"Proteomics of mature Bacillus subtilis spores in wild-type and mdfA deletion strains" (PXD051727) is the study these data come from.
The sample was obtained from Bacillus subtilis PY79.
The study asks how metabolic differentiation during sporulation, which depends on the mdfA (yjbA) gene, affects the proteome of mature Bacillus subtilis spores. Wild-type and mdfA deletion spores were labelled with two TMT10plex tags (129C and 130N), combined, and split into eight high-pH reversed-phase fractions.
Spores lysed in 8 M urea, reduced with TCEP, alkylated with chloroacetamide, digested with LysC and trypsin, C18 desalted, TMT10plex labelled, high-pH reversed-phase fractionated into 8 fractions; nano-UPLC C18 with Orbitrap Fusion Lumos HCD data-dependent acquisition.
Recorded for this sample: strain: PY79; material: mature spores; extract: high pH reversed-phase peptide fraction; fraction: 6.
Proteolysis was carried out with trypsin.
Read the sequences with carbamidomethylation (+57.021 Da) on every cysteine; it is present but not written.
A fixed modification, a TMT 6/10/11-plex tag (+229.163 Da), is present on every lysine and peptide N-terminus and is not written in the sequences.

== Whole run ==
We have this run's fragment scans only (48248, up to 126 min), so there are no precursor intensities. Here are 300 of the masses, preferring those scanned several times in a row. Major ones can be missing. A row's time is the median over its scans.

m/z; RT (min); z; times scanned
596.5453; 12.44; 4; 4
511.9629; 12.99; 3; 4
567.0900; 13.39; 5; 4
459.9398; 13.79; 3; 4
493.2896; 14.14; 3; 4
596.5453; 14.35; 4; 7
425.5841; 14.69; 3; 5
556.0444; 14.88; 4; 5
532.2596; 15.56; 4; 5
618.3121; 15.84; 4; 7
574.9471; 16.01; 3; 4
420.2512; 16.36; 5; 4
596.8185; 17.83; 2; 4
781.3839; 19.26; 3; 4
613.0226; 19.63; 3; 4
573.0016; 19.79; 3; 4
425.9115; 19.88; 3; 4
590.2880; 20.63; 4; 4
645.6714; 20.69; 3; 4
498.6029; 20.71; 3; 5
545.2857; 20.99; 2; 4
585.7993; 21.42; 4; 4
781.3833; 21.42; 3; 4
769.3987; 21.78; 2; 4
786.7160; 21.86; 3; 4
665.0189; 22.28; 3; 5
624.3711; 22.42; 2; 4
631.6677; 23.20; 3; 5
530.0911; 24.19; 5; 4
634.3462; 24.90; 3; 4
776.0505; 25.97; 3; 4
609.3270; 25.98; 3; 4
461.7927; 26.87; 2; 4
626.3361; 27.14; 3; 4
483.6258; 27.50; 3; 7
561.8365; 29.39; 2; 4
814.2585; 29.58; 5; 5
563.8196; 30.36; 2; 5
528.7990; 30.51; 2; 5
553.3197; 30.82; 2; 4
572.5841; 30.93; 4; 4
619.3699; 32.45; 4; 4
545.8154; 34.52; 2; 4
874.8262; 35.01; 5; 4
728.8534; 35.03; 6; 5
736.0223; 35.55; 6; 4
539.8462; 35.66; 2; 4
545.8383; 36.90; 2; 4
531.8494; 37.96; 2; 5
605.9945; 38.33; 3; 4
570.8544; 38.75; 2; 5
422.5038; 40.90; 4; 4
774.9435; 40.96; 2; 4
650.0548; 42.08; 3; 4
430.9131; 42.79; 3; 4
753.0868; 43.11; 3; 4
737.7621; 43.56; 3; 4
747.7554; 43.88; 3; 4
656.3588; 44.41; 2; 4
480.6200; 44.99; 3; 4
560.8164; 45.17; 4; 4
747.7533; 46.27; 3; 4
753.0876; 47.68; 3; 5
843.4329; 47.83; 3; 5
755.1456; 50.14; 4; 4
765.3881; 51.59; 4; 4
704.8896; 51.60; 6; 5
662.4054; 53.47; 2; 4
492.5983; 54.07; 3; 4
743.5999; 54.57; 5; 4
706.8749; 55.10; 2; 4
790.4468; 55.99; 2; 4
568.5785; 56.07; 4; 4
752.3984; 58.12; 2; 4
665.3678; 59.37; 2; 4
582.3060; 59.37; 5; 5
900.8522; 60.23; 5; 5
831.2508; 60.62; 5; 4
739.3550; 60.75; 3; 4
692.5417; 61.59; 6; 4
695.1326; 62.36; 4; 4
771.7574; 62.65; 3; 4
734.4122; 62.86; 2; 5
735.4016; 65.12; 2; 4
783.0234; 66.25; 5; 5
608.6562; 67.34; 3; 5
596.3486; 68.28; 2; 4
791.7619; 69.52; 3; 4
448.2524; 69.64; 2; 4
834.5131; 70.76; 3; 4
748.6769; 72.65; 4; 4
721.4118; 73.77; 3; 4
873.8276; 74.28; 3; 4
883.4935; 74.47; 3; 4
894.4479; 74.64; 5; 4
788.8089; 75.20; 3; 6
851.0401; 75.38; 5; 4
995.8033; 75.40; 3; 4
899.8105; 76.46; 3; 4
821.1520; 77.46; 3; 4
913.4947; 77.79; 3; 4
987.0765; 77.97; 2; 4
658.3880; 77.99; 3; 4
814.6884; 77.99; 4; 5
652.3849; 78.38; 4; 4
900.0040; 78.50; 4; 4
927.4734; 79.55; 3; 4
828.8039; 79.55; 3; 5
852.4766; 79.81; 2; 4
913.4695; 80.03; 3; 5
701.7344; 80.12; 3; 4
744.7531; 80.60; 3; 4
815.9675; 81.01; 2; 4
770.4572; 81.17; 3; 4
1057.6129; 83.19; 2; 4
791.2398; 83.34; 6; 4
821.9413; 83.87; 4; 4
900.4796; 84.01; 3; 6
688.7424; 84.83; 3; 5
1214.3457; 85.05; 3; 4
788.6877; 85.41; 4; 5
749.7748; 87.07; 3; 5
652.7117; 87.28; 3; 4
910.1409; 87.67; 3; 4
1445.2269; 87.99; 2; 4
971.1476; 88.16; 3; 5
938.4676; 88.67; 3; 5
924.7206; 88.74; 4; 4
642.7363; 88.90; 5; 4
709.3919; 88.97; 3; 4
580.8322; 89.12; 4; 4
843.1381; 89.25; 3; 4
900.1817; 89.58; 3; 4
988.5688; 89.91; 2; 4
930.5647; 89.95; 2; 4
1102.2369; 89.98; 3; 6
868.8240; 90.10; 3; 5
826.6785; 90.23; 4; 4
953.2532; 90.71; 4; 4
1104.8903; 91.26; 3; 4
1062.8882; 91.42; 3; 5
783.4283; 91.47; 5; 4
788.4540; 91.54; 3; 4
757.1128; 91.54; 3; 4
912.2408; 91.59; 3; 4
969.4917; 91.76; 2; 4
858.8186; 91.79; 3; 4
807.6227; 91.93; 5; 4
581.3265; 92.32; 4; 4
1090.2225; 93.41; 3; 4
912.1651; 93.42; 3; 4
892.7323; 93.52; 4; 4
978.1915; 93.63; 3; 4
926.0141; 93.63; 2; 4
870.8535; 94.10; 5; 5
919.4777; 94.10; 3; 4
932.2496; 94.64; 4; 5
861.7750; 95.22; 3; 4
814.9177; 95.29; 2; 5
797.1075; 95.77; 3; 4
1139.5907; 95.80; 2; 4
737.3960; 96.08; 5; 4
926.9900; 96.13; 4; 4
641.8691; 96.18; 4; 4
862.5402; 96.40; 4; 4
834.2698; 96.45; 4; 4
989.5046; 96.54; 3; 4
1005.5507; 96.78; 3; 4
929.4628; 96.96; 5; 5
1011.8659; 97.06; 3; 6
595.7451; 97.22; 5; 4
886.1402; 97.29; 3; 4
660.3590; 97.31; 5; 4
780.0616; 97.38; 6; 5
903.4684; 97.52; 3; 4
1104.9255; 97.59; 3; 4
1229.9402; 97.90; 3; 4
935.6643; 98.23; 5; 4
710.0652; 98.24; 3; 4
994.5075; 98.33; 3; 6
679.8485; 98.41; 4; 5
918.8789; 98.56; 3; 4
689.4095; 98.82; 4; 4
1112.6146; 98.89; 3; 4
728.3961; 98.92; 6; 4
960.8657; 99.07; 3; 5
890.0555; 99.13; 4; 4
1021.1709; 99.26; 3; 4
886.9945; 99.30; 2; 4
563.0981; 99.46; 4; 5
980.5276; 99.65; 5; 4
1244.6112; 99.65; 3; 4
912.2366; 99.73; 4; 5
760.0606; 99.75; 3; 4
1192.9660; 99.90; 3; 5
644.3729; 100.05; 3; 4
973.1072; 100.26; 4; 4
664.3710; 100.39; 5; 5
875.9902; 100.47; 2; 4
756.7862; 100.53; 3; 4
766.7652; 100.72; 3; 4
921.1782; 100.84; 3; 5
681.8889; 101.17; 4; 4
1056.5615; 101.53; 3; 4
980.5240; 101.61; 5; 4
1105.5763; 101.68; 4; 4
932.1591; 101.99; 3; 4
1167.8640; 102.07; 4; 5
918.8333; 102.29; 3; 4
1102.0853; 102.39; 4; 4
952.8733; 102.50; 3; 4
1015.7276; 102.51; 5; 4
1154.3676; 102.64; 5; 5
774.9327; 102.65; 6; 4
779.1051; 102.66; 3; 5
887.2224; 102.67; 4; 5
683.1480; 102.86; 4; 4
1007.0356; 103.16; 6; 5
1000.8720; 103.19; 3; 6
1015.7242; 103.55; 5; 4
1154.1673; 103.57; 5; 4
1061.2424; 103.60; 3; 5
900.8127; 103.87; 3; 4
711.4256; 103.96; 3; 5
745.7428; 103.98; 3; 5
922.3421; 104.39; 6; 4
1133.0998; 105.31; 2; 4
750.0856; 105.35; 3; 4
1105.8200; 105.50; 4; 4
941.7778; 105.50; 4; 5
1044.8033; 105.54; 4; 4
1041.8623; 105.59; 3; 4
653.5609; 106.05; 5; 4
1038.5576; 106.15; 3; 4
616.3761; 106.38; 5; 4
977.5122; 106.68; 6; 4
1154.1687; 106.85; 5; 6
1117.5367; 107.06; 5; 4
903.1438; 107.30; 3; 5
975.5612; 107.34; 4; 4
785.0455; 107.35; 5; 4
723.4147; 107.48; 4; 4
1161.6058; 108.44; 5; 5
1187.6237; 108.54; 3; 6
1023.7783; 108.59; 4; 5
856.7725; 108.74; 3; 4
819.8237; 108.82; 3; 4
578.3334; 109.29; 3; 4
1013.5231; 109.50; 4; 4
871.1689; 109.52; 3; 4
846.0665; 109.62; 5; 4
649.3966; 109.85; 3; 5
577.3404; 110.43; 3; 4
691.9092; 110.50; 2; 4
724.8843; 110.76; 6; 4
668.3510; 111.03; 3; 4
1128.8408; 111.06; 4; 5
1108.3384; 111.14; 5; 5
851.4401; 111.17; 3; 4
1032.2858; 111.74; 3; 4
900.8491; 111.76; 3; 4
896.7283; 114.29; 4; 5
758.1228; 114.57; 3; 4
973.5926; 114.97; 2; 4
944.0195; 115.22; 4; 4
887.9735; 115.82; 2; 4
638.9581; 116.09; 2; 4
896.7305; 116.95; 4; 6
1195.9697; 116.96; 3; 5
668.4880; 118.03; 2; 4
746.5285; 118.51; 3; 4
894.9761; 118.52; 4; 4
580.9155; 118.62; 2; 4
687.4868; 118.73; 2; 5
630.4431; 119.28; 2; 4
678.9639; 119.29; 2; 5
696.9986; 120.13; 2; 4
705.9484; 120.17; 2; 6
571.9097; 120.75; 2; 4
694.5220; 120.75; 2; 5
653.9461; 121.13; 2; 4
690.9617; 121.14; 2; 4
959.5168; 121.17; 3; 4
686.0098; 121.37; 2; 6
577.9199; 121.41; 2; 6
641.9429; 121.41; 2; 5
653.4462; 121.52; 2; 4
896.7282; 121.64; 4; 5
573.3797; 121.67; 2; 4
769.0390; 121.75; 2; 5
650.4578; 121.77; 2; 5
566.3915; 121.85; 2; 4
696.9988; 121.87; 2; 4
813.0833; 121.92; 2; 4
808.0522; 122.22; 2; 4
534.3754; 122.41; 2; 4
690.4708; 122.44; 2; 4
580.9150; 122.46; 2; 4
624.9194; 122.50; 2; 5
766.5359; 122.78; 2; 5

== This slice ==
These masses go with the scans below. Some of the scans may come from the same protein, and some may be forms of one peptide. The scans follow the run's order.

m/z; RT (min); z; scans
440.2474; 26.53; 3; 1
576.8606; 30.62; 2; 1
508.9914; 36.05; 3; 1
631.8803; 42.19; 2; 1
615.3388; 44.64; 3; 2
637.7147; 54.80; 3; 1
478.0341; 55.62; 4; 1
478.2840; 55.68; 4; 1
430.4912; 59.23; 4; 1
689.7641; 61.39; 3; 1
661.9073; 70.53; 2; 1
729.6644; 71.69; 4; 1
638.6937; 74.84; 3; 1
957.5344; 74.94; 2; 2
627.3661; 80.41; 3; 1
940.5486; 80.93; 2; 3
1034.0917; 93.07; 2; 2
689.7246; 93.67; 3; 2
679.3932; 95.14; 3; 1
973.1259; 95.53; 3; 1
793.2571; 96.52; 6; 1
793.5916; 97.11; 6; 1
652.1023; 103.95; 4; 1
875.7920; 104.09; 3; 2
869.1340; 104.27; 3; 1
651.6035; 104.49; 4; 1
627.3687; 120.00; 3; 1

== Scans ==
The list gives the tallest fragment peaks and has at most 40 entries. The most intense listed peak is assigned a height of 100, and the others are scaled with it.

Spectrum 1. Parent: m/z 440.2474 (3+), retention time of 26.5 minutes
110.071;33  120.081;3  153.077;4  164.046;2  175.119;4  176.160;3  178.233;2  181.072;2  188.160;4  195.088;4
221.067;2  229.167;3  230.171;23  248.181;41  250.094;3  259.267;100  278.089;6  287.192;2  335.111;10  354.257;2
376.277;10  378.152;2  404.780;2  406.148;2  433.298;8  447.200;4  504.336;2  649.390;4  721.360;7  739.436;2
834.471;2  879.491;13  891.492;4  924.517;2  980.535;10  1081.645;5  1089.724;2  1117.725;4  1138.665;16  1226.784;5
Candidate: no reliable match

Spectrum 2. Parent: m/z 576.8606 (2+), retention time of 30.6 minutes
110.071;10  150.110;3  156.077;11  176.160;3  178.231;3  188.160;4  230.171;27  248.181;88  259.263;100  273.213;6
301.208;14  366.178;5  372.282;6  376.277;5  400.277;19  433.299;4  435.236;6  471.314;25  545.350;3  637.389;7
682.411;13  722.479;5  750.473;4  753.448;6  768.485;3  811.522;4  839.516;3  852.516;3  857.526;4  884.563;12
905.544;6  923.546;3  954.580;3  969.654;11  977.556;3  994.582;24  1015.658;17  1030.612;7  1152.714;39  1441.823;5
Candidate: unidentified

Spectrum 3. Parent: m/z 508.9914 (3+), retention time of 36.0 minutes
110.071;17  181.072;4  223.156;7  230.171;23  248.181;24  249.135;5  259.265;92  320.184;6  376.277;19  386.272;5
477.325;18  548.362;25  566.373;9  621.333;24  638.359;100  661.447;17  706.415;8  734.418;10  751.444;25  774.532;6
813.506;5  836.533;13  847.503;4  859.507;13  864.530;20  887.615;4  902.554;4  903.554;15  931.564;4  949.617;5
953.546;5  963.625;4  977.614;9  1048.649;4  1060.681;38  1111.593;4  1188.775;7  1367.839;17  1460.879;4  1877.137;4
Candidate: RHDIILATK
Est. probability: 99%
Fragment annotation: 110.071 is imm. H; 230.171 is whole tag; 376.277 is y1; 386.272 is b1; 477.325 is y2; 548.362 is y3; 621.333 is b3-NH3; 638.359 is b3; 661.447 is y4; 734.418 is b4-NH3; 751.444 is b4; 774.532 is y5; 836.533 is a5; 847.503 is b5-NH3; 864.530 is b5; 887.615 is y6; 949.617 is a6; 977.614 is b6; 1048.649 is b7

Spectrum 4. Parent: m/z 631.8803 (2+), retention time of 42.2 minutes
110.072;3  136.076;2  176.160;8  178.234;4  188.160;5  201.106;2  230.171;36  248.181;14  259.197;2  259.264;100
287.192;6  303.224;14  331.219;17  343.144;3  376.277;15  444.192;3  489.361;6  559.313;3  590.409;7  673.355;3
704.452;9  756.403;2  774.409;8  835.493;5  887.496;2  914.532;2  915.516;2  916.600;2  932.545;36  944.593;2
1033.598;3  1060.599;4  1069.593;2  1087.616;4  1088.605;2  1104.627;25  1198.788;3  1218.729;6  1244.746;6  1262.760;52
Candidate: TPMNTLK
Est. probability: 99%
Fragment annotation: 230.171 is whole tag; 303.224 is a1; 331.219 is b1; 343.144 is int(PMN); 376.277 is y1; 444.192 is int(PMNT); 489.361 is y2; 559.313 is b3; 590.409 is y3; 673.355 is b4; 704.452 is y4; 774.409 is b5; 835.493 is y5; 887.496 is b6; 914.532 is y6-H2O; 915.516 is y6-NH3; 932.545 is y6; 1262.760 is parent

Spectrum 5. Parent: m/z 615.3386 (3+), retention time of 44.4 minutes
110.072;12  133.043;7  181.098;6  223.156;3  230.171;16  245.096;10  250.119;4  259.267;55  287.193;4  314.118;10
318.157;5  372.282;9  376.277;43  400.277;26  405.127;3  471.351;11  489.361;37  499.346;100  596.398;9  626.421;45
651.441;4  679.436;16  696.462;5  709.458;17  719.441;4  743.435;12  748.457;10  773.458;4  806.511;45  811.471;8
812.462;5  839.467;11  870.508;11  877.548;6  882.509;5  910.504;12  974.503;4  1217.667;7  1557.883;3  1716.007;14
Candidate: GIVPM[+15.9949]CAPM[+15.9949]HIK
Est. probability: 99%
Fragment annotation: 110.072 is imm. H; 133.043 is imm. C(cam); 230.171 is whole tag; 245.096 is int(PM[+15.9949]); 287.193 is b1; 372.282 is a2; 376.277 is y1; 400.277 is b2; 405.127 is int(PM[+15.9949]C); 471.351 is a3; 489.361 is y2; 499.346 is b3; 596.398 is b4; 626.421 is y3; 679.436 is b5-CH4SO; 709.458 is y4-CH4SO; 743.435 is b5; 773.458 is y4; 806.511 is y5-CH4SO; 839.467 is b6-CH4SO; 870.508 is y5; 877.548 is y6-CH4SO; 910.504 is b7-CH4SO; 974.503 is b7

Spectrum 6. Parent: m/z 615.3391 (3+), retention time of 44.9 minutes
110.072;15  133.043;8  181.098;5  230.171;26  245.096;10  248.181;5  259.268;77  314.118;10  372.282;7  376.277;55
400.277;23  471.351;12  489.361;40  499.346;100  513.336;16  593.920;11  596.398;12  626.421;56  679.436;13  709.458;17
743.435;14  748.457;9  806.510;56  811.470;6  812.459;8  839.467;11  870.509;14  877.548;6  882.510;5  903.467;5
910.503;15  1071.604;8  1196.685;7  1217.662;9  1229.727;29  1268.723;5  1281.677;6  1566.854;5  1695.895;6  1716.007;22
Same precursor as scan 5. The peaks in common include that scan's b2, b3, b4, b5, y1, y2, y3 and y5.
Candidate: GIVPM[+15.9949]CAPM[+15.9949]HIK
Est. probability: 99%
Fragment annotation: 110.072 is imm. H; 133.043 is imm. C(cam); 230.171 is whole tag; 245.096 is int(PM[+15.9949]); 372.282 is a2; 376.277 is y1; 400.277 is b2; 471.351 is a3; 489.361 is y2; 499.346 is b3; 596.398 is b4; 626.421 is y3; 679.436 is b5-CH4SO; 709.458 is y4-CH4SO; 743.435 is b5; 806.510 is y5-CH4SO; 839.467 is b6-CH4SO; 870.509 is y5; 877.548 is y6-CH4SO; 903.467 is b6; 910.503 is b7-CH4SO; 1281.677 is y9-CH4SO

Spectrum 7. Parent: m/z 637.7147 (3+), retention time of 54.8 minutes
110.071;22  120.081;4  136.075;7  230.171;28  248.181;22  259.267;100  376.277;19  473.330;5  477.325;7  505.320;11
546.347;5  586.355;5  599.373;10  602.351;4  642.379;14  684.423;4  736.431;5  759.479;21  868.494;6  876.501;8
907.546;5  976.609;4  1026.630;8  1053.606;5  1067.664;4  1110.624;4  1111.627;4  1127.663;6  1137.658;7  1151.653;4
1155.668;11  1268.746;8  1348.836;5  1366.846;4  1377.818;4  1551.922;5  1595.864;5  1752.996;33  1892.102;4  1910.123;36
Candidate: GKDFFTLHEK selected as M+2
Est. probability: 99%
Fragment annotation: 110.071 is imm. H; 120.081 is imm. F; 230.171 is whole tag; 376.277 is y1; 505.320 is y2; 642.379 is y3; 759.479 is b3

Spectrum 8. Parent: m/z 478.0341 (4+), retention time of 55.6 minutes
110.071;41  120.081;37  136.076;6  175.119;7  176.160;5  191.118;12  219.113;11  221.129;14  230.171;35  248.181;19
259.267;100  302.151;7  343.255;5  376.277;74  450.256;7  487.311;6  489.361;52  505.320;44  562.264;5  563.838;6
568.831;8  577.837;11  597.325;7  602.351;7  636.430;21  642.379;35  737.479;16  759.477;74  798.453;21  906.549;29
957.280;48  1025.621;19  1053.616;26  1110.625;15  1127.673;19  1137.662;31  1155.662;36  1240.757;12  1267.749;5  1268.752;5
Candidate: GKDFFTLHEK
Est. probability: 99%
Fragment annotation: 110.071 is imm. H; 120.081 is imm. F; 230.171 is whole tag; 376.277 is y1; 487.311 is y2-H2O; 505.320 is y2; 568.831 is b6-H2O²⁺; 577.837 is b6²⁺; 642.379 is y3; 759.477 is b3; 906.549 is b4; 1025.621 is a5; 1053.616 is b5; 1267.749 is b7; 1268.752 is b7 M+1

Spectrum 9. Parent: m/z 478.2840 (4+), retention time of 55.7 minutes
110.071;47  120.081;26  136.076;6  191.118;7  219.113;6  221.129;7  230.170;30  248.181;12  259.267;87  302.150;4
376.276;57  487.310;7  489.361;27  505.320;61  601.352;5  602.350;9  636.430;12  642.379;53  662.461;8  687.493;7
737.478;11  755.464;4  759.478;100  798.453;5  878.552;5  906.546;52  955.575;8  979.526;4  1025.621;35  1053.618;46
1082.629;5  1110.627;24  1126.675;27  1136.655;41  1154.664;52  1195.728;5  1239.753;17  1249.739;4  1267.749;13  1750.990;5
Candidate: GKDFFTLHEK selected as M+1
Est. probability: 99%
Fragment annotation: 110.071 is imm. H; 120.081 is imm. F; 230.170 is whole tag; 376.276 is y1; 487.310 is y2-H2O; 505.320 is y2; 642.379 is y3; 755.464 is y4; 759.478 is b3; 878.552 is a4; 906.546 is b4; 1025.621 is a5; 1053.618 is b5; 1126.675 is a6; 1136.655 is b6-H2O; 1154.664 is b6; 1239.753 is a7; 1249.739 is b7-H2O; 1267.749 is b7

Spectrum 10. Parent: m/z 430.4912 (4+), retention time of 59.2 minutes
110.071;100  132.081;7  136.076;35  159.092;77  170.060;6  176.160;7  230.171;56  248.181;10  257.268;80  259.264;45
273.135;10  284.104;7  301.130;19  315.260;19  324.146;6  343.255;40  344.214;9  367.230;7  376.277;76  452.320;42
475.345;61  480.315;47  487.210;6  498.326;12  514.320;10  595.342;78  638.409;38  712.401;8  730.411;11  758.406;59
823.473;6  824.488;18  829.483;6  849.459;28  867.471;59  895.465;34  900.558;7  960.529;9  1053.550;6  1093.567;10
Candidate: LHN[+0.9840]YHWYVK
Est. probability: 99%
Fragment annotation: 110.071 is imm. H; 136.076 is imm. Y; 159.092 is imm. W; 230.171 is whole tag; 273.135 is int(YH-CO); 301.130 is int(YH); 315.260 is a1; 324.146 is int(HW); 343.255 is b1; 376.277 is y1; 452.320 is a2; 475.345 is y2; 480.315 is b2; 487.210 is int(YHW); 595.342 is b3; 638.409 is y3; 730.411 is a4; 758.406 is b4; 824.488 is y4; 867.471 is a5; 895.465 is b5

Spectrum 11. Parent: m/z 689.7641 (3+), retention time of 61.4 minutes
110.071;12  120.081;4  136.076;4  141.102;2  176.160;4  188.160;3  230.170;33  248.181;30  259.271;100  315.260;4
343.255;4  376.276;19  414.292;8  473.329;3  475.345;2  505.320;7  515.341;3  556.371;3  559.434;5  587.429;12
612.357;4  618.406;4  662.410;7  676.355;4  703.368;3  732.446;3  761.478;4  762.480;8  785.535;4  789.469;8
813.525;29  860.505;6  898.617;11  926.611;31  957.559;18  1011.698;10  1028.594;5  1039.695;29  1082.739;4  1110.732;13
Candidate: KPELLAPAGNLEK
Est. probability: 99%
Fragment annotation: 230.170 is whole tag; 376.276 is y1; 505.320 is y2; 559.434 is a1; 587.429 is b1; 618.406 is y3; 732.446 is y4; 785.535 is a3; 789.469 is y5; 813.525 is b3; 860.505 is y6; 898.617 is a4; 926.611 is b4; 957.559 is y7; 1011.698 is a5; 1028.594 is y8; 1039.695 is b5; 1082.739 is a6; 1110.732 is b6

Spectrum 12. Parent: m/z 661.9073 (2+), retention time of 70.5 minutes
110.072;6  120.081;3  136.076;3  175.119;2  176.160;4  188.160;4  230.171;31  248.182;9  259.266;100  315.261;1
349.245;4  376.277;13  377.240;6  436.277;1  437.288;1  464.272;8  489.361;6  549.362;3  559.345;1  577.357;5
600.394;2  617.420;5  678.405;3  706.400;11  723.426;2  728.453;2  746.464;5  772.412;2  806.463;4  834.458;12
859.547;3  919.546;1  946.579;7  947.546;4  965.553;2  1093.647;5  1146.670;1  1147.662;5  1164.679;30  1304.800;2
Candidate: FSLEQLK
Est. probability: 99%
Fragment annotation: 120.081 is imm. F; 230.171 is whole tag; 349.245 is a1; 376.277 is y1; 377.240 is b1; 436.277 is a2; 464.272 is b2; 489.361 is y2; 549.362 is a3; 559.345 is b3-H2O; 577.357 is b3; 600.394 is y3-NH3; 617.420 is y3; 678.405 is a4; 706.400 is b4; 728.453 is y4-H2O; 746.464 is y4; 806.463 is a5; 834.458 is b5; 859.547 is y5; 919.546 is a6; 946.579 is y6; 947.546 is b6

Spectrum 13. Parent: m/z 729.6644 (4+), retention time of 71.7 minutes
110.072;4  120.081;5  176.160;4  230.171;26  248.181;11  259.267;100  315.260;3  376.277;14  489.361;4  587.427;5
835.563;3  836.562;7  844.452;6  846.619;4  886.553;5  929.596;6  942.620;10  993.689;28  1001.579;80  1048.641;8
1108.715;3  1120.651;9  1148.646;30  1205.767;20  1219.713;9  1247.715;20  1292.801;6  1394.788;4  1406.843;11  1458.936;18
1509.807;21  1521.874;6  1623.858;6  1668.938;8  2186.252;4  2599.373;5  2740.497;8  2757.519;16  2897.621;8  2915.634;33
Candidate: KQGNDFVFDNSPDFLKK
Est. probability: 98%
Fragment annotation: 120.081 is imm. F; 230.171 is whole tag; 376.277 is y1; 587.427 is b1; 846.619 is y3; 886.553 is b4; 993.689 is y4; 1001.579 is b5; 1108.715 is y5; 1120.651 is a6; 1148.646 is b6; 1205.767 is y6; 1247.715 is b7; 1292.801 is y7; 1394.788 is b8; 1406.843 is y8; 1509.807 is b9; 1521.874 is y9; 1623.858 is b10; 1668.938 is y10; 2915.634 is parent

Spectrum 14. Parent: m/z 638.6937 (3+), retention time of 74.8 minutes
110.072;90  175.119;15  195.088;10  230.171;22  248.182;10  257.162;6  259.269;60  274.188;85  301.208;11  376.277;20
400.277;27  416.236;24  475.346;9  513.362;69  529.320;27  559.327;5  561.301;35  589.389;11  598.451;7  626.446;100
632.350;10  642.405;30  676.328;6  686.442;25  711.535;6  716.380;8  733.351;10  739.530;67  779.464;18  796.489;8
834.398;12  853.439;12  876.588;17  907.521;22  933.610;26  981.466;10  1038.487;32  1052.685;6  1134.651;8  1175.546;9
Candidate: AVLLLHGFTGN[+0.9840]TADVR
Est. probability: 99%
Fragment annotation: 110.072 is imm. H; 175.119 is y1; 195.088 is int(HG); 230.171 is whole tag; 257.162 is y2-NH3; 274.188 is y2; 301.208 is b1; 400.277 is b2; 513.362 is b3; 561.301 is y5; 598.451 is a4; 626.446 is b4; 676.328 is y6; 711.535 is a5; 733.351 is y7; 739.530 is b5; 834.398 is y8; 876.588 is b6; 933.610 is b7; 981.466 is y9; 1038.487 is y10; 1175.546 is y11

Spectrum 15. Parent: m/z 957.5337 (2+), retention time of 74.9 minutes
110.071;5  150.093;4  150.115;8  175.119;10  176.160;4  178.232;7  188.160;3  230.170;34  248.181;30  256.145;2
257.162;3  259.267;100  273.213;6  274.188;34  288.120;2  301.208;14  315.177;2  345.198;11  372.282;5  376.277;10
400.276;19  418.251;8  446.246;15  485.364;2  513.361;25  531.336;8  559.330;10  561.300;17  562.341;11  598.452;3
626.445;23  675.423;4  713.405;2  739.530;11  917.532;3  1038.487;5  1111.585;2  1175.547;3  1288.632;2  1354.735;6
Same neutral mass as scan 14, at another charge and at about the same time. Shared peaks include scan 14's b3, b4, b5, y1, y2, y5, y10 and y11.
Candidate: AVLLLHGFTGN[+0.9840]TADVR
Est. probability: 95%
Fragment annotation: 110.071 is imm. H; 175.119 is y1; 230.170 is whole tag; 257.162 is y2-NH3; 273.213 is a1; 274.188 is y2; 288.120 is int(N[+0.9840]TA); 301.208 is b1; 372.282 is a2; 400.276 is b2; 485.364 is a3; 513.361 is b3; 561.300 is y5; 598.452 is a4; 626.445 is b4; 739.530 is b5; 1038.487 is y10; 1175.547 is y11; 1288.632 is y12

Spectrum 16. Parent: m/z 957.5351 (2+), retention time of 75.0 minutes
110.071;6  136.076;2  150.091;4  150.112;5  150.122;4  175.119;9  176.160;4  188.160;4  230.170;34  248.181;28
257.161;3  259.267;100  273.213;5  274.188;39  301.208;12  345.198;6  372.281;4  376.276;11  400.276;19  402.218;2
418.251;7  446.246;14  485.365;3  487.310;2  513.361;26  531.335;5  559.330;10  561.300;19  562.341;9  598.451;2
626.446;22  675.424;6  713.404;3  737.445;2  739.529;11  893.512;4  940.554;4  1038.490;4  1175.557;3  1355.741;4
Same precursor as scan 15 and at about the same time. The peaks in common include that scan's b3, b4, b5, y1, y2, y5, y10 and y11.
Candidate: AVLLLHGFTGN[+0.9840]TADVR
Est. probability: 95%
Fragment annotation: 110.071 is imm. H; 175.119 is y1; 230.170 is whole tag; 257.161 is y2-NH3; 273.213 is a1; 274.188 is y2; 301.208 is b1; 372.281 is a2; 400.276 is b2; 485.365 is a3; 513.361 is b3; 561.300 is y5; 598.451 is a4; 626.446 is b4; 739.529 is b5; 1038.490 is y10; 1175.557 is y11

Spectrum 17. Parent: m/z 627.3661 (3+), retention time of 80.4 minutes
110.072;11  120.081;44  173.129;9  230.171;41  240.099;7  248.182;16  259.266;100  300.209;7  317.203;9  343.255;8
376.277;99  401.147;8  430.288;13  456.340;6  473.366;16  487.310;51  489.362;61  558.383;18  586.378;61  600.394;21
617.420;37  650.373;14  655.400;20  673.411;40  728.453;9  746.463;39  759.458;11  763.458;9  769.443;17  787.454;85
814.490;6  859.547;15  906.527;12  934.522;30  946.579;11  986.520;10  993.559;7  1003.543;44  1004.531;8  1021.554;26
Against scan 12, the neutral mass is about 557.28 Da heavier. Shared peaks include that scan's y1, y2, y3, y4, y5 and y6. Moved by the same mass: scan 12's b1 to 934.522 (b7 here), b2 to 1021.554 (b8 here).
Candidate: SIGVSNFSLEQLK
Est. probability: 99%
Fragment annotation: 120.081 is imm. F; 230.171 is whole tag; 317.203 is b1; 376.277 is y1; 430.288 is b2; 487.310 is b3; 489.362 is y2; 558.383 is a4; 586.378 is b4; 600.394 is y3-NH3; 617.420 is y3; 655.400 is b5-H2O; 673.411 is b5; 728.453 is y4-H2O; 746.463 is y4; 759.458 is a6; 769.443 is b6-H2O; 787.454 is b6; 859.547 is y5; 906.527 is a7; 934.522 is b7; 946.579 is y6; 993.559 is a8; 1003.543 is b8-H2O; 1004.531 is b8-NH3; 1021.554 is b8

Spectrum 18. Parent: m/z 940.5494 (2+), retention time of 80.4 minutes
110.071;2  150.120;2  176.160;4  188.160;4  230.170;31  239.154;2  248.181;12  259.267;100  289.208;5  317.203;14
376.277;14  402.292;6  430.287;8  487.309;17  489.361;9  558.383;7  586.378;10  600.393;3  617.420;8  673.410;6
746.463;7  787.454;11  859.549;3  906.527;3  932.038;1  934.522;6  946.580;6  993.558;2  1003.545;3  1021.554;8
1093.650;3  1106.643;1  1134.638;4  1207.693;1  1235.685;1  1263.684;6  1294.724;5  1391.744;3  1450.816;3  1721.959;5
Same neutral mass as scan 17, at another charge and at about the same time. Recurring here: that scan's b7, b8, y1, y2, y3, y4, y5 and y6.
Candidate: SIGVSNFSLEQLK
Est. probability: 99%
Fragment annotation: 230.170 is whole tag; 289.208 is a1; 317.203 is b1; 376.277 is y1; 402.292 is a2; 430.287 is b2; 487.309 is b3; 489.361 is y2; 558.383 is a4; 586.378 is b4; 600.393 is y3-NH3; 617.420 is y3; 673.410 is b5; 746.463 is y4; 787.454 is b6; 859.549 is y5; 906.527 is a7; 932.038 is parent-NH3²⁺; 934.522 is b7; 946.580 is y6; 993.558 is a8; 1003.545 is b8-H2O; 1021.554 is b8; 1093.650 is y7; 1106.643 is a9; 1134.638 is b9; 1207.693 is y8; 1235.685 is a10; 1263.684 is b10; 1294.724 is y9; 1391.744 is b11; 1450.816 is y11

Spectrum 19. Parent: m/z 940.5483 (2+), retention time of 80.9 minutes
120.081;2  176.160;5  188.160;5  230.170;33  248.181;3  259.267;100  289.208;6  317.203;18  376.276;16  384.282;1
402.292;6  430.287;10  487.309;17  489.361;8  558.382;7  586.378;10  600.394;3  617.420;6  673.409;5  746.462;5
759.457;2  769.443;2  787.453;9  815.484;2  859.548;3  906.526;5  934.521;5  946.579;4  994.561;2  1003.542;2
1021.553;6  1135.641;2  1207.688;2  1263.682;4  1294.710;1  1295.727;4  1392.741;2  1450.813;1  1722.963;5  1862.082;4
Same precursor as scan 18. The peaks in common include that scan's y1, y2, y3, y4, y5, y6, y8 and y11.
Candidate: SIGVSNFSLEQLK
Est. probability: 99%
Fragment annotation: 120.081 is imm. F; 230.170 is whole tag; 289.208 is a1; 317.203 is b1; 376.276 is y1; 402.292 is a2; 430.287 is b2; 487.309 is b3; 489.361 is y2; 558.382 is a4; 586.378 is b4; 600.394 is y3-NH3; 617.420 is y3; 673.409 is b5; 746.462 is y4; 759.457 is a6; 769.443 is b6-H2O; 787.453 is b6; 859.548 is y5; 906.526 is a7; 934.521 is b7; 946.579 is y6; 1003.542 is b8-H2O; 1021.553 is b8; 1207.688 is y8; 1263.682 is b10; 1450.813 is y11

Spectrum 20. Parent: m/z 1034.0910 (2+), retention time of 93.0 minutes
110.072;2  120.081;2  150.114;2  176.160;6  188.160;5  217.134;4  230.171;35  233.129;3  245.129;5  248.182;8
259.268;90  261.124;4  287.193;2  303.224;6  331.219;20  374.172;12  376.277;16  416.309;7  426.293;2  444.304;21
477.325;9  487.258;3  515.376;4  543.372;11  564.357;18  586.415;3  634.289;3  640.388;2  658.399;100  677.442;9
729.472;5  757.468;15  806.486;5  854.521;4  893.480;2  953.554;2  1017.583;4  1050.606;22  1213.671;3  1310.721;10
Candidate: TLVDVPYPFEISTK
Est. probability: 99%
Fragment annotation: 120.081 is imm. F; 217.134 is int(PF-CO); 230.171 is whole tag; 233.129 is int(PY-CO); 245.129 is int(PF); 261.124 is int(PY); 303.224 is a1; 331.219 is b1; 374.172 is int(PFE); 376.277 is y1; 416.309 is a2; 426.293 is b2-H2O; 444.304 is b2; 477.325 is y2; 487.258 is int(PFEI); 515.376 is a3; 543.372 is b3; 564.357 is y3; 634.289 is int(PYPFE); 640.388 is b4-H2O; 658.399 is b4; 677.442 is y4; 729.472 is a5; 757.468 is b5; 806.486 is y5; 854.521 is b6; 953.554 is y6; 1017.583 is b7; 1050.606 is y7; 1213.671 is y8; 1310.721 is y9

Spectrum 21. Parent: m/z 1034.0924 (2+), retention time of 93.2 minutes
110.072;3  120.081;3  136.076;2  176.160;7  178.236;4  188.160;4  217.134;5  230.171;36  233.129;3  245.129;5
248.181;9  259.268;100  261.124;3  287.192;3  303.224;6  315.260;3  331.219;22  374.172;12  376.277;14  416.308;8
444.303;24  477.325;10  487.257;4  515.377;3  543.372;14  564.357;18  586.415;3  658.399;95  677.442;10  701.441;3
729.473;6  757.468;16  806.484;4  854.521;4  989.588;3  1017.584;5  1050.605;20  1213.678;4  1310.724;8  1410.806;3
The same precursor as scan 20 and at about the same time. Shared peaks include scan 20's y1, y2, y3, y4, y5, y7, y8 and y9.
Candidate: TLVDVPYPFEISTK
Est. probability: 99%
Fragment annotation: 120.081 is imm. F; 136.076 is imm. Y; 217.134 is int(PF-CO); 230.171 is whole tag; 233.129 is int(PY-CO); 245.129 is int(PF); 261.124 is int(PY); 303.224 is a1; 331.219 is b1; 374.172 is int(PFE); 376.277 is y1; 416.308 is a2; 444.303 is b2; 477.325 is y2; 487.257 is int(PFEI); 515.377 is a3; 543.372 is b3; 564.357 is y3; 658.399 is b4; 677.442 is y4; 729.473 is a5; 757.468 is b5; 806.484 is y5; 854.521 is b6; 989.588 is a7; 1017.584 is b7; 1050.605 is y7; 1213.678 is y8; 1310.724 is y9

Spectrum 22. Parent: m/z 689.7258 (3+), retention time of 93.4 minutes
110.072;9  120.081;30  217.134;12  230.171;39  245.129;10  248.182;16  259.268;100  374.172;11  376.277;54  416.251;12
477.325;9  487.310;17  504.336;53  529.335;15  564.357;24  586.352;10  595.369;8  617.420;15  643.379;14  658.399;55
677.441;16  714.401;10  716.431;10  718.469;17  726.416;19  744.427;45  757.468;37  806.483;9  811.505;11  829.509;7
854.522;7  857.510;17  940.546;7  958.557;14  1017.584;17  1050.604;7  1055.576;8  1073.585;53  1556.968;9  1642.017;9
Same neutral mass as scan 20, in a different charge state and at about the same time. The peaks in common include that scan's b6, b7, y1, y2, y3, y4, y5 and y7.
Candidate: TLVDVPYPFEISTK
Est. probability: 90%
Fragment annotation: 120.081 is imm. F; 230.171 is whole tag; 374.172 is int(PFE); 376.277 is y1; 477.325 is y2; 564.357 is y3; 658.399 is b4; 677.441 is y4; 757.468 is b5; 806.483 is y5; 854.522 is b6; 1017.584 is b7; 1050.604 is y7
Apparently also in the isolation window: WLGGTLTNFETIQK [z=3] - 504.336 is y2; 529.335 is b2; 617.420 is y3; 643.379 is b4; 718.469 is y4; 744.427 is b5; 857.510 is b6; 958.557 is b7

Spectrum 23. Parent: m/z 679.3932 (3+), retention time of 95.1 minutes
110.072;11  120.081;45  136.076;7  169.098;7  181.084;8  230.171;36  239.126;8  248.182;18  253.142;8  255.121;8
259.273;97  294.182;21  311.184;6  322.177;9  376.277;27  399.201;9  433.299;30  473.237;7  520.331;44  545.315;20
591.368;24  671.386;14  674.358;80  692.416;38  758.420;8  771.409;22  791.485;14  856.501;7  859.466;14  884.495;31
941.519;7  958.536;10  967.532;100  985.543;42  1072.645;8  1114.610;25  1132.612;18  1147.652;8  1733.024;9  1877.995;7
Candidate: VTDEPLTFLVTASGK
Est. probability: 99%
Fragment annotation: 120.081 is imm. F; 230.171 is whole tag; 376.277 is y1; 433.299 is y2; 520.331 is y3; 545.315 is b3; 591.368 is y4; 674.358 is b4; 692.416 is y5; 771.409 is b5; 791.485 is y6; 856.501 is a6; 884.495 is b6; 967.532 is b7-H2O; 985.543 is b7; 1114.610 is b8-H2O; 1132.612 is b8

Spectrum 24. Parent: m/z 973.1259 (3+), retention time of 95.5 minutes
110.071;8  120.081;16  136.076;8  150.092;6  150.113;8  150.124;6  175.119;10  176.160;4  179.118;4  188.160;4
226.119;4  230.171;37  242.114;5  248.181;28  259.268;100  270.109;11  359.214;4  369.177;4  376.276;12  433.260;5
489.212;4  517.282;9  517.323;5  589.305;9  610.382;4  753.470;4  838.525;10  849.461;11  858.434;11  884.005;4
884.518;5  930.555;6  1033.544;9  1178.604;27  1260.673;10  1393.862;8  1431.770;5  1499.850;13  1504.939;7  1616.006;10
Candidate: no peptide assigned

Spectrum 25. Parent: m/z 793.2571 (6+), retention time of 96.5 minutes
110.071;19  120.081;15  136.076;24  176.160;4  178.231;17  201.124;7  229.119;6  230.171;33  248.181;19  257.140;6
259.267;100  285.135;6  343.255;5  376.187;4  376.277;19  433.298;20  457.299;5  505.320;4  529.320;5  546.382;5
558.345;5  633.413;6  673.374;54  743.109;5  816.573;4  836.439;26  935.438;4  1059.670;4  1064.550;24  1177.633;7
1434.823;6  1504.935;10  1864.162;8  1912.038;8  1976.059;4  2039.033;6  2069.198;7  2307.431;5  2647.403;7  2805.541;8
Candidate: LNTDYIDLFYIHFPDEHTPKDEAVNALNEM[+15.9949]KK selected as M+1
Est. probability: 75%
Alternative assignments: LNTDYIDLFYIHFPDEHTPKDEAVNALN[+0.9840]EM[+15.9949]KK (5%)
The 1 Da shift has two readings: isotope or deamidation.
Fragment annotation for the leading candidate: 110.071 is imm. H; 120.081 is imm. F; 136.076 is imm. Y; 230.171 is whole tag; 343.255 is b1; 376.187 is int(DLF); 376.277 is y1; 457.299 is b2; 558.345 is b3; 673.374 is b4; 816.573 is y3-CH4SO; 836.439 is b5; 1064.550 is b7; 1177.633 is b8; 2805.541 is y19-CH4SO

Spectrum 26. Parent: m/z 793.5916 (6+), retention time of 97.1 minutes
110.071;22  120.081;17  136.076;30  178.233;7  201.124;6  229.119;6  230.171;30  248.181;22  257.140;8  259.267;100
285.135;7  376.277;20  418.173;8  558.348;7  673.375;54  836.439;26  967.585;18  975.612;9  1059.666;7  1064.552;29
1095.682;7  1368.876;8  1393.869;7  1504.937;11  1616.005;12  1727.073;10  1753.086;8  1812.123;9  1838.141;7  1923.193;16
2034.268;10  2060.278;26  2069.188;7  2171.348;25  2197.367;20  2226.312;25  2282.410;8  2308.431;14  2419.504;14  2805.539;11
Candidate: LNTDYIDLFYIHFPDEHTPKDEAVNALNEM[+15.9949]KK selected as M+3
Est. probability: 50%
Fragment annotation: 110.071 is imm. H; 120.081 is imm. F; 136.076 is imm. Y; 230.171 is whole tag; 376.277 is y1; 558.348 is b3; 673.375 is b4; 836.439 is b5; 1059.666 is y5-CH4SO; 1064.552 is b7; 2226.312 is y14-CH4SO; 2805.539 is y19-CH4SO

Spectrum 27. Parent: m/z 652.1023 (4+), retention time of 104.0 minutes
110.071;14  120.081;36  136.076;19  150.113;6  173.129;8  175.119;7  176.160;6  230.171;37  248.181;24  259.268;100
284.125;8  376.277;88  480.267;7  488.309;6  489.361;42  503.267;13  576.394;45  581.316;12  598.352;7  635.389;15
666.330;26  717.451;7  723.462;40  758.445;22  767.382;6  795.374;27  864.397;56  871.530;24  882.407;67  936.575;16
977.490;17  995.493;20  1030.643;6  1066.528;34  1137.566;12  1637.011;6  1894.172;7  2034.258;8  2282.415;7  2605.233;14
Candidate: SEGYESIAACGLSLGGVFSLK selected as M+2
Est. probability: 99%
Fragment annotation: 120.081 is imm. F; 136.076 is imm. Y; 230.171 is whole tag; 376.277 is y1; 489.361 is y2; 503.267 is b3; 576.394 is y3; 666.330 is b4; 723.462 is y4; 767.382 is a5; 795.374 is b5; 864.397 is b6-H2O; 882.407 is b6; 936.575 is y7; 977.490 is b7-H2O; 995.493 is b7; 1066.528 is b8; 1137.566 is b9

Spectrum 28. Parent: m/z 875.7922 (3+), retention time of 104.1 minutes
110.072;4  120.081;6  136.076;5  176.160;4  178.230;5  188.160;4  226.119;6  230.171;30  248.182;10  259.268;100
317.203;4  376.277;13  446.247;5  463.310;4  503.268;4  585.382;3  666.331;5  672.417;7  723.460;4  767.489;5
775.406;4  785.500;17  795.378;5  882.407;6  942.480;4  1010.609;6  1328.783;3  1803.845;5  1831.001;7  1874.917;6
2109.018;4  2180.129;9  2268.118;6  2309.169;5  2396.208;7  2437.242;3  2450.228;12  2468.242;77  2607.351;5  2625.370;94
Candidate: unassigned

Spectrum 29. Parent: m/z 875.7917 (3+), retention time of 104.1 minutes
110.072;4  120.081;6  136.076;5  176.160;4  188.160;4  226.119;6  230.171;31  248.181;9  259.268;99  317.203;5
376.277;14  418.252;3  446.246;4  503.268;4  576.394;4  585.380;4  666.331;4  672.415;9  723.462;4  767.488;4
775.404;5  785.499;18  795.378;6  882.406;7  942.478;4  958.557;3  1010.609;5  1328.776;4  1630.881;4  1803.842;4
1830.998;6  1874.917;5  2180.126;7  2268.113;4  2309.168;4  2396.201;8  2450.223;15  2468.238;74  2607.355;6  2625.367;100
Candidate: no peptide assigned

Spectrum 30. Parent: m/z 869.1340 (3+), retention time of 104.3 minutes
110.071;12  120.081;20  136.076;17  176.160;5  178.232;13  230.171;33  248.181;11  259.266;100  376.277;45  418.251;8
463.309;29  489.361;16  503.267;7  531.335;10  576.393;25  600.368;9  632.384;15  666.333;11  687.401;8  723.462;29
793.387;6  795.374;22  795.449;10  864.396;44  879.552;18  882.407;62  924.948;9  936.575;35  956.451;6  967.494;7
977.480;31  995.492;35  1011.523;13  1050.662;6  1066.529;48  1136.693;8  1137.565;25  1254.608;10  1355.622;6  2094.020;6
Candidate: SEGYESIAACGLSLGGVFSLK selected as M+2
Est. probability: 99%
Fragment annotation: 120.081 is imm. F; 136.076 is imm. Y; 230.171 is whole tag; 376.277 is y1; 418.251 is a2; 489.361 is y2; 503.267 is b3; 576.393 is y3; 666.333 is b4; 723.462 is y4; 795.374 is b5; 864.396 is b6-H2O; 879.552 is y6; 882.407 is b6; 936.575 is y7; 967.494 is a7; 977.480 is b7-H2O; 995.492 is b7; 1066.529 is b8; 1136.693 is y9; 1137.565 is b9

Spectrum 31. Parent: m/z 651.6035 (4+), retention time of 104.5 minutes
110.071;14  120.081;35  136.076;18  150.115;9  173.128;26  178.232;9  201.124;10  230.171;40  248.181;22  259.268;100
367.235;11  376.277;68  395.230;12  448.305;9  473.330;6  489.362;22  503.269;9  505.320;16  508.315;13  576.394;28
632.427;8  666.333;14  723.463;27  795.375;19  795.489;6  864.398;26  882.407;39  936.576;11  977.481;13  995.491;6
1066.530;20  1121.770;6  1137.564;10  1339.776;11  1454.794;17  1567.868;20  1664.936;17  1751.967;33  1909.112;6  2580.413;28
Candidate: SEGYESIAACGLSLGGVFSLK
Est. probability: 99%
Fragment annotation: 120.081 is imm. F; 136.076 is imm. Y; 173.128 is int(SI-CO); 201.124 is int(SI); 230.171 is whole tag; 376.277 is y1; 489.362 is y2; 503.269 is b3; 576.394 is y3; 666.333 is b4; 723.463 is y4; 795.375 is b5; 864.398 is b6-H2O; 882.407 is b6; 936.576 is y7; 977.481 is b7-H2O; 995.491 is b7; 1066.530 is b8; 1137.564 is b9

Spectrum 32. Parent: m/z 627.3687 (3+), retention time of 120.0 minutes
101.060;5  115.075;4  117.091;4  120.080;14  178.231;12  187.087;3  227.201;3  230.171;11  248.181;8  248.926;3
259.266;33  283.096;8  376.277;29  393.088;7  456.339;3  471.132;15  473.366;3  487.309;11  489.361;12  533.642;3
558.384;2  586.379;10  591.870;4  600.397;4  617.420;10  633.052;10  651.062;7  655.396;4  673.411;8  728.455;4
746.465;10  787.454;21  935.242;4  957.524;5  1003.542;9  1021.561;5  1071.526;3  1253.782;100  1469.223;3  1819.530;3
The same neutral mass as scan 18, at another charge, but 40 min later. Recurring here: scan 18's b4, b5, b6, b8, y1, y2, y3 and y4.
Candidate: SIGVSNFSLEQLK
Est. probability: 99%
Fragment annotation: 120.080 is imm. F; 230.171 is whole tag; 376.277 is y1; 487.309 is b3; 489.361 is y2; 558.384 is a4; 586.379 is b4; 600.397 is y3-NH3; 617.420 is y3; 655.396 is b5-H2O; 673.411 is b5; 728.455 is y4-H2O; 746.465 is y4; 787.454 is b6; 1003.542 is b8-H2O; 1021.561 is b8

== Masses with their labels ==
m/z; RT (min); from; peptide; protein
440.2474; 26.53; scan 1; unassigned; -
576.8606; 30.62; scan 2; unassigned; -
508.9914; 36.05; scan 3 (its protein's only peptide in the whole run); RHDIILATK; yqkF (rests on one peptide)
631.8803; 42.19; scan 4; TPMNTLK; est
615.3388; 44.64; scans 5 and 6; GIVPM[+15.9949]CAPM[+15.9949]HIK; est
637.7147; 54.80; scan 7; GKDFFTLHEK selected as M+2; dps
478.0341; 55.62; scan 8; GKDFFTLHEK; dps
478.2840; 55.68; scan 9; GKDFFTLHEK selected as M+1; dps
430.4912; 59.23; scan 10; LHN[+0.9840]YHWYVK; dps
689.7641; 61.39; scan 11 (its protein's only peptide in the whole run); KPELLAPAGNLEK; trhP1 (rests on one peptide)
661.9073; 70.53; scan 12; FSLEQLK; iolS
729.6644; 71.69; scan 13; KQGNDFVFDNSPDFLKK; iolS
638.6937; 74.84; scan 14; AVLLLHGFTGN[+0.9840]TADVR; est
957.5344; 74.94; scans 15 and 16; AVLLLHGFTGN[+0.9840]TADVR; est
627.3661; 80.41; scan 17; SIGVSNFSLEQLK; iolS
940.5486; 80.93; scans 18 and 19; SIGVSNFSLEQLK; iolS
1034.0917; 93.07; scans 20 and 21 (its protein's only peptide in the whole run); TLVDVPYPFEISTK; ylbN (rests on one peptide)
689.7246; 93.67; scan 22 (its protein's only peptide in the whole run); TLVDVPYPFEISTK; ylbN (rests on one peptide)
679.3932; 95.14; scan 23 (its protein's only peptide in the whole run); VTDEPLTFLVTASGK; mtnB (rests on one peptide)
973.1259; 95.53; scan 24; unassigned; -
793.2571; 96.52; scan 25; LNTDYIDLFYIHFPDEHTPKDEAVNALNEM[+15.9949]KK selected as M+1 (uncertain); iolS
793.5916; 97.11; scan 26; LNTDYIDLFYIHFPDEHTPKDEAVNALNEM[+15.9949]KK selected as M+3 (only a guess); iolS, if the peptide is right
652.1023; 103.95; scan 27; SEGYESIAACGLSLGGVFSLK selected as M+2; est
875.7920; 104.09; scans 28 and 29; unassigned; -
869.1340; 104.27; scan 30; SEGYESIAACGLSLGGVFSLK selected as M+2; est
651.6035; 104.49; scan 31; SEGYESIAACGLSLGGVFSLK; est
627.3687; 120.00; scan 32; SIGVSNFSLEQLK; iolS

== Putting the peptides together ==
- Scans 4, 5, 6, 14, 15, 16, 27, 30 and 31: 4 peptides of Carboxylesterase (est, O32232). These scans cover residues 17-32, 81-101, 110-121 and 158-164 of its 246 residues.
- Scans 7, 8, 9 and 10: 2 peptides of General stress protein 20U (dps, P80879). These scans cover residues 23-41 of its 145 residues.
- Scans 12, 13, 17, 18, 19, 25 and 32: 4 peptides of Aldo-keto reductase IolS (iolS, P46336). These scans cover residues 89-105, 114-145 and 151-163 of its 310 residues. Scan 26 may belong here too.